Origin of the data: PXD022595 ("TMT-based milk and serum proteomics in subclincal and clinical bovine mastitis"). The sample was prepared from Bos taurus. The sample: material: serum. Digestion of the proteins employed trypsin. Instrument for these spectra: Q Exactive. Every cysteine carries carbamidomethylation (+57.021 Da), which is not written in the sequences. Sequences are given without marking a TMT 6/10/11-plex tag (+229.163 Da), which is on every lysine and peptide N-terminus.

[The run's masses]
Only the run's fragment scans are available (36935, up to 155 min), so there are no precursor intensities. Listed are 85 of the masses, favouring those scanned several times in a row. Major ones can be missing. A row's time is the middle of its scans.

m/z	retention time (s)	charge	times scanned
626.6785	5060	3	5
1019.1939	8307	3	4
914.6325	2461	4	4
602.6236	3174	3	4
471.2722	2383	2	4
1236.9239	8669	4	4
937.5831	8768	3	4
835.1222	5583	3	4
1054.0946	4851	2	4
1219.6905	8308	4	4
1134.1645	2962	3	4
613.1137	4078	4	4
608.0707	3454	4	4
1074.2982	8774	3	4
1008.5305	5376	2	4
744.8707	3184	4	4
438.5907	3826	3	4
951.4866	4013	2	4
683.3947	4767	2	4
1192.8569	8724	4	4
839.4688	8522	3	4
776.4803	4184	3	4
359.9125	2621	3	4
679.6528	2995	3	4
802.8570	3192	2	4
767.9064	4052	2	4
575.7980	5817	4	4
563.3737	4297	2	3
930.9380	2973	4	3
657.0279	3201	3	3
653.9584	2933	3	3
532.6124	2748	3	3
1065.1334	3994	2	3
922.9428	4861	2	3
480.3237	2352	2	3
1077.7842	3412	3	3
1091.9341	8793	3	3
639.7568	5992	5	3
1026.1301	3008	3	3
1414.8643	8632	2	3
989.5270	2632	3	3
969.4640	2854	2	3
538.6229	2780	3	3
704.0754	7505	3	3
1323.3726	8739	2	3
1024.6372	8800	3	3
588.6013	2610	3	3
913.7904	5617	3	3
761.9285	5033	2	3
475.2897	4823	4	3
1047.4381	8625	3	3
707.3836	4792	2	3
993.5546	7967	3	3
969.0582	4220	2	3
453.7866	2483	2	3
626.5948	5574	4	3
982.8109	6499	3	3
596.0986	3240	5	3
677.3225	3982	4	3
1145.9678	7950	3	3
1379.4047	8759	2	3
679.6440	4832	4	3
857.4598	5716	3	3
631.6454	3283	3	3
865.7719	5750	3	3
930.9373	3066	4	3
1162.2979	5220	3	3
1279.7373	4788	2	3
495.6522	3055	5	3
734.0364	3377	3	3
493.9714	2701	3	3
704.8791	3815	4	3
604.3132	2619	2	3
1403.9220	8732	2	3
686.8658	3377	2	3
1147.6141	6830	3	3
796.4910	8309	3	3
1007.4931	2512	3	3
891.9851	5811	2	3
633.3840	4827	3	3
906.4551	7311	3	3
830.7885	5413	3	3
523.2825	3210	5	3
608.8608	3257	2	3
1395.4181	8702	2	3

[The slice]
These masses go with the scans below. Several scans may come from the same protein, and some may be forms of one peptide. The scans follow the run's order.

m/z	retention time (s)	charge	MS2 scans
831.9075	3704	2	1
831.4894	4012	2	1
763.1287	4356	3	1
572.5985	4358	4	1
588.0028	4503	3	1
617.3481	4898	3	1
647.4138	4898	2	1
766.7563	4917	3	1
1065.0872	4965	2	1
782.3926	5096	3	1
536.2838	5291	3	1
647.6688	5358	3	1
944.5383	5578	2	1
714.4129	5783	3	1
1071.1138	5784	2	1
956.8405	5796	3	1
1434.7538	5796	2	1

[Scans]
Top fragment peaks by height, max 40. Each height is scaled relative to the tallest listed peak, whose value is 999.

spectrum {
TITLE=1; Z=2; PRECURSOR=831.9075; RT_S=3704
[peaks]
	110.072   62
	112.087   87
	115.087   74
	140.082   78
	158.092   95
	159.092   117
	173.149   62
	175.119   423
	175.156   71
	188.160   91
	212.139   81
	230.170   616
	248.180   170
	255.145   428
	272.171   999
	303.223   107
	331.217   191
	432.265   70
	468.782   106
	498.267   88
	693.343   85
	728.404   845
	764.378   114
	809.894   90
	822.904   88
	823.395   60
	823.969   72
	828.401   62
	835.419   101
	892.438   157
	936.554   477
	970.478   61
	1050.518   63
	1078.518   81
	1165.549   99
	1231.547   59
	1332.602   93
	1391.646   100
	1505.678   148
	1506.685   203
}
Leading candidate: TTCTAAGWSPEPR
Probability correct: 99%
Alternatives: none close
From: Coagulation factor XIII B chain (F13B, Q2TBQ1)
Ions assigned: 112.087 imm(R-NH3) | 158.092 y1-NH3 | 159.092 imm(W) | 175.119 y1 | 230.170 whole tag | 255.145 y2-NH3 | 272.171 y2 | 303.223 a1 | 331.217 b1 | 432.265 b2 | 498.267 y4 | 693.343 b4 | 764.378 b5 | 822.904 precursor-H2O 2+ | 823.395 precursor-NH3 2+ | 828.401 y7 | 835.419 b6 | 892.438 b7 | 970.478 y9 | 1050.518 a8 | 1078.518 b8 | 1165.549 b9 | 1231.547 y11 | 1332.602 y12 | 1391.646 b11

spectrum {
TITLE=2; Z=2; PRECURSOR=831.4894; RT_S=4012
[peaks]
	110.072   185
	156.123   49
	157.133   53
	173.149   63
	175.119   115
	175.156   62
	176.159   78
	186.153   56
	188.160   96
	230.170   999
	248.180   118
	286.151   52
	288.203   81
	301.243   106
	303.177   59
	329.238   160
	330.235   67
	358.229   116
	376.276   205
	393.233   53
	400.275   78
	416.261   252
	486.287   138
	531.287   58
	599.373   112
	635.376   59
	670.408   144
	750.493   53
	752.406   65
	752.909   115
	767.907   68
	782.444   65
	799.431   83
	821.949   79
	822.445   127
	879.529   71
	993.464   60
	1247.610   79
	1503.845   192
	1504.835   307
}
Leading candidate: YKEFCVK isolated at M+1
Probability correct: 65%
Alternatives: none close
From: C4b-binding protein alpha chain (C4BPA, Q28065), if the peptide is right
Ions assigned: 230.170 whole tag | 376.276 y1 | 393.233 b1 | 635.376 y3 | 750.493 b2 | 782.444 y4 | 879.529 b3

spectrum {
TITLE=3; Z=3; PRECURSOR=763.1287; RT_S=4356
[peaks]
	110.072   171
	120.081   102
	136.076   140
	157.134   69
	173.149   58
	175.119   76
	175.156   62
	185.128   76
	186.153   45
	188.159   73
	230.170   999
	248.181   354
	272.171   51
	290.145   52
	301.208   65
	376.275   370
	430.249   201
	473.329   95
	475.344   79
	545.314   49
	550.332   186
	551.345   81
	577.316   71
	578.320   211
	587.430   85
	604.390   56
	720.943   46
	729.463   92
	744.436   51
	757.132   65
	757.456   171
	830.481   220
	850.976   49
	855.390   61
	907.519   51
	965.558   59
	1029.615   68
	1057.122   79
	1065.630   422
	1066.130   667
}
Leading candidate: KLLQCLSRPEEVK
Probability correct: 99%
Alternatives: none close
From: C4b-binding protein alpha chain (C4BPA, Q28065)
Ions assigned: 230.170 whole tag | 376.275 y1 | 475.344 y2 | 551.345 b5 2+ | 587.430 b1 | 604.390 y3 | 720.943 b8-NH3 2+ | 729.463 b8 2+ | 757.132 precursor-H2O 3+ | 757.456 precursor-NH3 3+ | 830.481 y5 | 850.976 y12 2+

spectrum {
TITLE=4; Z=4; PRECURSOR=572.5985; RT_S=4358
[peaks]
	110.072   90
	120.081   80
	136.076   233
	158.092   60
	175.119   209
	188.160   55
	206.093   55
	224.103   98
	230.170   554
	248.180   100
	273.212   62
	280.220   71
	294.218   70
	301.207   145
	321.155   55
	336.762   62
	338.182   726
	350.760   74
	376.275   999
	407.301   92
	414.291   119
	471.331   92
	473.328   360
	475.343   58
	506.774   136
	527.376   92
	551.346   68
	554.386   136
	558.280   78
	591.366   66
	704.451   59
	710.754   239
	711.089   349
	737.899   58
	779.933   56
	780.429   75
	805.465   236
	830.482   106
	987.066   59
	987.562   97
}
Same neutral mass as scan 3, at another charge and at about the same time. Recurring here: that scan's b5 2+, y1, y2 and y5.
Leading candidate: KLLQCLSRPEEVK
Probability correct: 99%
Alternatives: none close
From: C4b-binding protein alpha chain (C4BPA, Q28065)
Ions assigned: 230.170 whole tag | 294.218 b1 2+ | 350.760 b2 2+ | 376.275 y1 | 407.301 b3 2+ | 471.331 b4 2+ | 475.343 y2 | 551.346 b5 2+ | 737.899 y10 2+ | 830.482 y5

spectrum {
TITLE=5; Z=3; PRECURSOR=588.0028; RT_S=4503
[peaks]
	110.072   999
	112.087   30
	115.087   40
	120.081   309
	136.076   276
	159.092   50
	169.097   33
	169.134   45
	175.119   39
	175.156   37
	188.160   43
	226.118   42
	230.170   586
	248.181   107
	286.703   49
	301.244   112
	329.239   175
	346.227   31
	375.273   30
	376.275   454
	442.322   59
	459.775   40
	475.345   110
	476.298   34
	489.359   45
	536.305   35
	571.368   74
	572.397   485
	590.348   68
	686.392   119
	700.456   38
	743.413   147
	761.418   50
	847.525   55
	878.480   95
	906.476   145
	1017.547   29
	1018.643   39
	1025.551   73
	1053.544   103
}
Leading candidate: VIEN[Deamidated]GYFHPVK
Probability correct: 99%
Alternatives: none close
From: Coagulation factor XIII B chain (F13B, Q2TBQ1)
Ions assigned: 110.072 imm(H) | 120.081 imm(F) | 136.076 imm(Y) | 230.170 whole tag | 286.703 y3 2+ | 301.244 a1 | 329.239 b1 | 376.275 y1 | 442.322 b2 | 475.345 y2 | 571.368 b3 | 572.397 y3 | 686.392 b4 | 743.413 b5 | 878.480 a6 | 906.476 b6 | 1025.551 a7 | 1053.544 b7

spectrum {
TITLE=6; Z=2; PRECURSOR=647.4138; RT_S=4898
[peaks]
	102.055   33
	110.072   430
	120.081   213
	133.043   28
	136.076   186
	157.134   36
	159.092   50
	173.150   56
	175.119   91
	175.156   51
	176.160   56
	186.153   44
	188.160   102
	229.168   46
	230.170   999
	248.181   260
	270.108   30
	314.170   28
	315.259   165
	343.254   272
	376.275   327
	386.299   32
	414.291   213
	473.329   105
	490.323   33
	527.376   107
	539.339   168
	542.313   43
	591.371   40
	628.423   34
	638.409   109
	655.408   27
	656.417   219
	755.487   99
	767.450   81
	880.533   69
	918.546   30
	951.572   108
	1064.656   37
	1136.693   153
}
Leading candidate: LALEVYK
Probability correct: 99%
Alternatives: none close
From: C4b-binding protein alpha chain (C4BPA, Q28065)
Ions assigned: 102.055 imm(E) | 136.076 imm(Y) | 230.170 whole tag | 314.170 int. ALE | 315.259 a1 | 343.254 b1 | 376.275 y1 | 386.299 a2 | 414.291 b2 | 527.376 b3 | 539.339 y2 | 628.423 a4 | 638.409 y3 | 656.417 b4 | 755.487 b5 | 767.450 y4 | 880.533 y5 | 918.546 b6 | 951.572 y6

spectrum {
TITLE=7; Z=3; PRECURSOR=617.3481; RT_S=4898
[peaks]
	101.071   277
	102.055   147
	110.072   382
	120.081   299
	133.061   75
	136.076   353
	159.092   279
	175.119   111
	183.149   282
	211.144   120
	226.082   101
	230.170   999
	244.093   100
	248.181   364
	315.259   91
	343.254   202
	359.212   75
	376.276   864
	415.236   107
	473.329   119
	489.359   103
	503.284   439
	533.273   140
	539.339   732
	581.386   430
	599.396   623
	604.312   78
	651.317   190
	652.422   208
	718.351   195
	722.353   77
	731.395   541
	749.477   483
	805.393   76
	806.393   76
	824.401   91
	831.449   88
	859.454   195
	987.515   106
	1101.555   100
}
Leading candidate: ICLDQQNPLYK
Probability correct: 99%
Alternatives: none close
From: Multifunctional fusion protein (PPBP, F1MD83)
Ions assigned: 101.071 imm(Q) | 136.076 imm(Y) | 183.149 int. PL-CO | 211.144 int. PL | 230.170 whole tag | 244.093 int. DQ | 315.259 a1 | 343.254 b1 | 376.276 y1 | 503.284 b2 | 539.339 y2 | 652.422 y3 | 731.395 b4 | 749.477 y4 | 859.454 b5 | 987.515 b6 | 1101.555 b7

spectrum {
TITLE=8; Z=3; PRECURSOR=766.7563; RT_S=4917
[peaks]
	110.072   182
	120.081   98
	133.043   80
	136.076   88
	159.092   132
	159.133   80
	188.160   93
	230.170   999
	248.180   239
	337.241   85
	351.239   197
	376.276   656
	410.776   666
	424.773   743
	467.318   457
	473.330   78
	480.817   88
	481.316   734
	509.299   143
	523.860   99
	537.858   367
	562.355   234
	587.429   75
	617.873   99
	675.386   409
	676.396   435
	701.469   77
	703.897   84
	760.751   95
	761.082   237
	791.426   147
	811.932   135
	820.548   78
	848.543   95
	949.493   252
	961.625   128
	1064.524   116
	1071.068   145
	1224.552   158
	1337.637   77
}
Leading candidate: KNFLICDGTDNWK
Probability correct: 99%
Alternatives: none close
From: C4b-binding protein alpha chain (C4BPA, Q28065)
Ions assigned: 120.081 imm(F) | 133.043 imm(C(cam)) | 159.092 imm(W) | 230.170 whole tag | 351.239 b2 2+ | 376.276 y1 | 424.773 b3 2+ | 481.316 b4 2+ | 537.858 b5 2+ | 562.355 y2 | 587.429 b1 | 617.873 b6 2+ | 675.386 b7 2+ | 676.396 y3 | 701.469 b2 | 703.897 b8 2+ | 760.751 precursor-H2O 3+ | 761.082 precursor-NH3 3+ | 791.426 y4 | 811.932 b10 2+ | 820.548 a3 | 848.543 b3 | 949.493 y6 | 961.625 b4 | 1064.524 y7 | 1224.552 y8 | 1337.637 y9

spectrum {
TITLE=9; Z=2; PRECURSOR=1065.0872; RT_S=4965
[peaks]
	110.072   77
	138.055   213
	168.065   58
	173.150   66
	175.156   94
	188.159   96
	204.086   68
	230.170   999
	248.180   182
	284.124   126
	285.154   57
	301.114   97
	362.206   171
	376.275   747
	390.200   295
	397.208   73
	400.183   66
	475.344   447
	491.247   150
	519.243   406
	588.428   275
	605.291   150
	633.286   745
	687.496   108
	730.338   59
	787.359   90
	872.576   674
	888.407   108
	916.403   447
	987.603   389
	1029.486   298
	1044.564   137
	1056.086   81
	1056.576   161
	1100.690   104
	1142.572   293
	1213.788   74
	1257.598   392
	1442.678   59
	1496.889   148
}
Leading candidate: CENPGELLN[Deamidated]GQVIVK
Probability correct: 99%
Alternatives: none close
From: C4b-binding protein alpha chain (C4BPA, Q28065)
Ions assigned: 230.170 whole tag | 284.124 int. PGE | 285.154 int. GQV | 301.114 int. N[Deamidated]GQ | 362.206 a1 | 376.275 y1 | 390.200 b1 | 397.208 int. PGEL | 400.183 int. N[Deamidated]GQV | 475.344 y2 | 491.247 a2 | 519.243 b2 | 588.428 y3 | 605.291 a3 | 633.286 b3 | 687.496 y4 | 730.338 b4 | 787.359 b5 | 872.576 y6 | 888.407 a6 | 916.403 b6 | 987.603 y7 | 1029.486 b7 | 1056.086 precursor-H2O 2+ | 1056.576 precursor-NH3 2+ | 1100.690 y8 | 1142.572 b8 | 1257.598 b9 | 1442.678 b11 | 1496.889 y12

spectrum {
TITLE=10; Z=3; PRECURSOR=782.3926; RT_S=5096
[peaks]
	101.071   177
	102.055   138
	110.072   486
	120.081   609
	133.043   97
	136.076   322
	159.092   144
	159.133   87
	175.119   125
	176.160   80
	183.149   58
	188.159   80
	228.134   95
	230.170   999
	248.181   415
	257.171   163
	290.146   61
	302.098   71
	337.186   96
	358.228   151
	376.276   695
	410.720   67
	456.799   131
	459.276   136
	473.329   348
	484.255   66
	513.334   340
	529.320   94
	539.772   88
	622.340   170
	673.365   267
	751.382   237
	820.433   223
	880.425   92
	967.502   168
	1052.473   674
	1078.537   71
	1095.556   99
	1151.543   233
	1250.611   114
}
Leading candidate: QTYEEGDVVQFFCHK
Probability correct: 99%
Alternatives: none close
From: Coagulation factor XIII B chain (F13B, Q2TBQ1)
Ions assigned: 101.071 imm(Q) | 102.055 imm(E) | 110.072 imm(H) | 120.081 imm(F) | 133.043 imm(C(cam)) | 136.076 imm(Y) | 228.134 int. VQ | 230.170 whole tag | 257.171 y2 2+ | 302.098 int. EGD | 337.186 y3 2+ | 358.228 b1 | 376.276 y1 | 410.720 y4 2+ | 459.276 b2 | 484.255 y5 2+ | 513.334 y2 | 539.772 y6-NH3 2+ | 622.340 b3 | 673.365 y3 | 751.382 b4 | 820.433 y4 | 880.425 b5 | 967.502 y5 | 1052.473 b7 | 1078.537 y6-NH3 | 1095.556 y6 | 1151.543 b8 | 1250.611 b9

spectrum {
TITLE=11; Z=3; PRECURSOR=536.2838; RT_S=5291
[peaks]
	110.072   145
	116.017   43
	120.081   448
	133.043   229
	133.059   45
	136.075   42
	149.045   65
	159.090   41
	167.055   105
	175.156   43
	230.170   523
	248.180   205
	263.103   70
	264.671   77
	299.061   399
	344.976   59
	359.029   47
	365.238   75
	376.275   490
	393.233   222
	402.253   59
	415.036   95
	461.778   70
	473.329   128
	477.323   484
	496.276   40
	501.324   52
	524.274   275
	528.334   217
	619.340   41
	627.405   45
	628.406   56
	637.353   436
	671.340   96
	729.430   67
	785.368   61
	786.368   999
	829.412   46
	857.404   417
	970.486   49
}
Leading candidate: YMFDALCTK
Probability correct: 99%
Alternatives: none close
From: C4b-binding protein alpha chain (C4BPA, Q28065)
Ions assigned: 120.081 imm(F) | 133.043 imm(C(cam)) | 136.075 imm(Y) | 230.170 whole tag | 263.103 int. FD | 365.238 a1 | 376.275 y1 | 393.233 b1 | 477.323 y2 | 496.276 a2 | 524.274 b2 | 619.340 y3-H2O | 637.353 y3 | 671.340 b3 | 786.368 b4 | 829.412 a5 | 857.404 b5 | 970.486 b6

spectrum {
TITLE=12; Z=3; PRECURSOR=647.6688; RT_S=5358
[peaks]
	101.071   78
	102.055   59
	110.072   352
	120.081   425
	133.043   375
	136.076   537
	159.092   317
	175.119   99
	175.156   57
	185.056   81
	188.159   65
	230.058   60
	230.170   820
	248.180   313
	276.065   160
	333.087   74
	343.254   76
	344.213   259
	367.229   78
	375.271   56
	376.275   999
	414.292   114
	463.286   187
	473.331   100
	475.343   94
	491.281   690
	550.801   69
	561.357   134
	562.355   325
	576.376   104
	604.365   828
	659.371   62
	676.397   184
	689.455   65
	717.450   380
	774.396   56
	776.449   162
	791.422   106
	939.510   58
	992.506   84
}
Against scan 8, the neutral mass is about 357.26 Da lighter. Shared peaks include scan 8's y1, y2, y3 and y4. Moved by the same mass: scan 8's b2 to 344.213 (b1 here), b3 to 491.281 (b2 here), b4 to 604.365 (b3 here).
Leading candidate: NFLICDGTDNWK
Probability correct: 99%
Alternatives: none close
From: C4b-binding protein alpha chain (C4BPA, Q28065)
Ions assigned: 120.081 imm(F) | 133.043 imm(C(cam)) | 159.092 imm(W) | 230.170 whole tag | 276.065 int. CD | 333.087 int. CDG | 344.213 b1 | 376.275 y1 | 463.286 a2 | 491.281 b2 | 562.355 y2 | 576.376 a3 | 604.365 b3 | 659.371 y3-NH3 | 676.397 y3 | 689.455 a4 | 717.450 b4 | 774.396 y4-NH3 | 791.422 y4 | 992.506 b6

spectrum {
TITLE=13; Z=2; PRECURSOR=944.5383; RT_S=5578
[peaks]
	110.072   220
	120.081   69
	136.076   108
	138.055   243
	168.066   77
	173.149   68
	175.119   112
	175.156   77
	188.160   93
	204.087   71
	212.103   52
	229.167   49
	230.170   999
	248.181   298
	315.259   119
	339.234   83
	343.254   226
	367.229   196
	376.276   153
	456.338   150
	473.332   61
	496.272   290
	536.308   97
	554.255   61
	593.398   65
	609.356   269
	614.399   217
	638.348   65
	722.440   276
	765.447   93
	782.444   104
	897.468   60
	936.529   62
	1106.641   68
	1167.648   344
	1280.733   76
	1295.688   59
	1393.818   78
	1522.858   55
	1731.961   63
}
Leading candidate: ILHGDLIDFVCK
Probability correct: 99%
Alternatives: none close
From: Coagulation factor XIII B chain (F13B, Q2TBQ1)
Ions assigned: 110.072 imm(H) | 120.081 imm(F) | 230.170 whole tag | 315.259 a1 | 343.254 b1 | 376.276 y1 | 456.338 b2 | 536.308 y2 | 593.398 b3 | 765.447 b5 | 782.444 y4 | 897.468 y5 | 1106.641 b8 | 1295.688 y9

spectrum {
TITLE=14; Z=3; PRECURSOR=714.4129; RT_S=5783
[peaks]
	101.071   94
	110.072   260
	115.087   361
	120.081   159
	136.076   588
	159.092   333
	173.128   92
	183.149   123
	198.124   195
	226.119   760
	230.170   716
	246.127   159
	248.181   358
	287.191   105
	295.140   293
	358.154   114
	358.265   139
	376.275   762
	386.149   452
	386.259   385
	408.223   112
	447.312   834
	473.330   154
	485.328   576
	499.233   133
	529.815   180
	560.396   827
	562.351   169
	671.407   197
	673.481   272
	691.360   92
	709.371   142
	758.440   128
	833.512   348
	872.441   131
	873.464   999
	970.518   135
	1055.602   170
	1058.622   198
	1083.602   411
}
Leading candidate: GVVWSDPLPQCIIAK
Probability correct: 99%
Alternatives: none close
From: C4b-binding protein alpha chain (C4BPA, Q28065)
Ions assigned: 101.071 imm(Q) | 159.092 imm(W) | 198.124 int. PQ-CO | 226.119 int. PQ | 230.170 whole tag | 287.191 b1 | 358.265 a2 | 376.275 y1 | 386.149 int. PQC | 386.259 b2 | 447.312 y2 | 485.328 b3 | 499.233 int. LPQC | 529.815 y7 2+ | 560.396 y3 | 671.407 b4 | 673.481 y4 | 709.371 int. PLPQCI | 758.440 b5 | 833.512 y5 | 873.464 b6 | 970.518 b7 | 1055.602 a8 | 1058.622 y7 | 1083.602 b8

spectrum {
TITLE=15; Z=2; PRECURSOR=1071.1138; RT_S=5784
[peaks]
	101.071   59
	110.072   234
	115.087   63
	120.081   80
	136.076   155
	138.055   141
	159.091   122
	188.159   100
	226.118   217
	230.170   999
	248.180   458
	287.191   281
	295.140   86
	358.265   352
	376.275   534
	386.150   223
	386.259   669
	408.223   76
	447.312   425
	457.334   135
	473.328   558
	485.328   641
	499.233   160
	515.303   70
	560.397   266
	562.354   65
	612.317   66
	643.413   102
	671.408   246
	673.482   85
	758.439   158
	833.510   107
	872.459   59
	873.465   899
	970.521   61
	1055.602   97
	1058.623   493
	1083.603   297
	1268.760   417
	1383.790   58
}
Same neutral mass as scan 14, in a different charge state and at about the same time. Shared peaks include that scan's b7, b8, y1, y2, y3, y4, y5 and y7.
Leading candidate: GVVWSDPLPQCIIAK
Probability correct: 99%
Alternatives: none close
From: C4b-binding protein alpha chain (C4BPA, Q28065)
Ions assigned: 101.071 imm(Q) | 159.091 imm(W) | 226.118 int. PQ | 230.170 whole tag | 287.191 b1 | 358.265 a2 | 376.275 y1 | 386.150 int. PQC | 386.259 b2 | 447.312 y2 | 457.334 a3 | 485.328 b3 | 499.233 int. LPQC | 560.397 y3 | 612.317 int. PQCII | 643.413 a4 | 671.408 b4 | 673.482 y4 | 758.439 b5 | 833.510 y5 | 873.465 b6 | 970.521 b7 | 1055.602 a8 | 1058.623 y7 | 1083.603 b8 | 1268.760 y9 | 1383.790 y10

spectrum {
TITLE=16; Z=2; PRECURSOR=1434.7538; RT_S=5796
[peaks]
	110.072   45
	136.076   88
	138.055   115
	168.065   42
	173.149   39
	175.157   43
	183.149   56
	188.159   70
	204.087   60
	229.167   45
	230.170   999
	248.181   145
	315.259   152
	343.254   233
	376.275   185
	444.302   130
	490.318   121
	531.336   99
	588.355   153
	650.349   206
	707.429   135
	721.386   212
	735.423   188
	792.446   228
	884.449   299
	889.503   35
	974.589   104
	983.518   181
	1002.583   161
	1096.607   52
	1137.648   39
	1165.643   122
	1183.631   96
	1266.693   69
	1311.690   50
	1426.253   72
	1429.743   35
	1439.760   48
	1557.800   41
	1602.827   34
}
Leading candidate: ITSGFGPIYTYQQSIVYACNK
Probability correct: 99%
Alternatives: none close
From: C4b-binding protein alpha chain (C4BPA, Q28065)
Ions assigned: 136.076 imm(Y) | 230.170 whole tag | 315.259 a1 | 343.254 b1 | 376.275 y1 | 444.302 b2 | 490.318 y2 | 531.336 b3 | 588.355 b4 | 650.349 y3 | 707.429 a5 | 721.386 y4 | 735.423 b5 | 792.446 b6 | 884.449 y5 | 889.503 b7 | 974.589 a8 | 983.518 y6 | 1002.583 b8 | 1096.607 y7 | 1137.648 a9 | 1165.643 b9 | 1183.631 y8 | 1266.693 b10 | 1311.690 y9 | 1426.253 precursor-NH3 2+ | 1439.760 y10 | 1602.827 y11

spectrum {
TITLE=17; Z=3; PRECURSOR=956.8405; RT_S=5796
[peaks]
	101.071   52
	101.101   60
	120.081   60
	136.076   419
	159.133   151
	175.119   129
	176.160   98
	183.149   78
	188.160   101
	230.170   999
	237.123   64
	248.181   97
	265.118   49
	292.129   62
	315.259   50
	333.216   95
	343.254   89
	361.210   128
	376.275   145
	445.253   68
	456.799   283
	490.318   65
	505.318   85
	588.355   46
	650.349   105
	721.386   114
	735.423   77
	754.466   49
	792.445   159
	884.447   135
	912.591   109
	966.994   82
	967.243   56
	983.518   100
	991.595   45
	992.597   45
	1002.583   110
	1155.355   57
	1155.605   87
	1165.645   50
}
The same neutral mass as scan 16, at another charge and at about the same time. The peaks in common include scan 16's b8, b9, y1, y2, y3, y4, y5 and y6.
Leading candidate: ITSGFGPIYTYQQSIVYACNK
Probability correct: 99%
Alternatives: none close
From: C4b-binding protein alpha chain (C4BPA, Q28065)
Ions assigned: 101.071 imm(Q) | 120.081 imm(F) | 136.076 imm(Y) | 230.170 whole tag | 292.129 int. SGF | 315.259 a1 | 343.254 b1 | 376.275 y1 | 490.318 y2 | 588.355 b4 | 650.349 y3 | 721.386 y4 | 735.423 b5 | 792.445 b6 | 884.447 y5 | 983.518 y6 | 1002.583 b8 | 1165.645 b9

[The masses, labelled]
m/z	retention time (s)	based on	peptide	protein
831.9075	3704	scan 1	TTCTAAGWSPEPR	F13B
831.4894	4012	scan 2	YKEFCVK isolated at M+1 (uncertain)	C4BPA, if the peptide is right
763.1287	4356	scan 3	KLLQCLSRPEEVK	C4BPA
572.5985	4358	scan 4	KLLQCLSRPEEVK	C4BPA
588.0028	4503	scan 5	VIEN[Deamidated]GYFHPVK	F13B
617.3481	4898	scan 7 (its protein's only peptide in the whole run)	ICLDQQNPLYK	PPBP (rests on one peptide)
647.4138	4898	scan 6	LALEVYK	C4BPA
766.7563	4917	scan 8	KNFLICDGTDNWK	C4BPA
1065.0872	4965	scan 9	CENPGELLN[Deamidated]GQVIVK	C4BPA
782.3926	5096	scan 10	QTYEEGDVVQFFCHK	F13B
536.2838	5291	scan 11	YMFDALCTK	C4BPA
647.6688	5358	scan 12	NFLICDGTDNWK	C4BPA
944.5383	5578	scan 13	ILHGDLIDFVCK	F13B
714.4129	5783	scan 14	GVVWSDPLPQCIIAK	C4BPA
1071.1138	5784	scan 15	GVVWSDPLPQCIIAK	C4BPA
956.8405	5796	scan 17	ITSGFGPIYTYQQSIVYACNK	C4BPA
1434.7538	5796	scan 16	ITSGFGPIYTYQQSIVYACNK	C4BPA

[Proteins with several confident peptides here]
- Scans 1, 5, 10 and 13: 4 peptides of Coagulation factor XIII B chain (F13B, Q2TBQ1). These scans cover residues 74-86, 218-243 and 476-487 of its 661 residues.
- Scans 3, 4, 6, 8, 9, 11, 12, 14, 15, 16 and 17: 8 peptides of C4b-binding protein alpha chain (C4BPA, Q28065). These scans cover residues 90-102, 112-126, 159-173, 249-269, 406-414 and 557-576 of its 610 residues. Scan 2 may belong here too.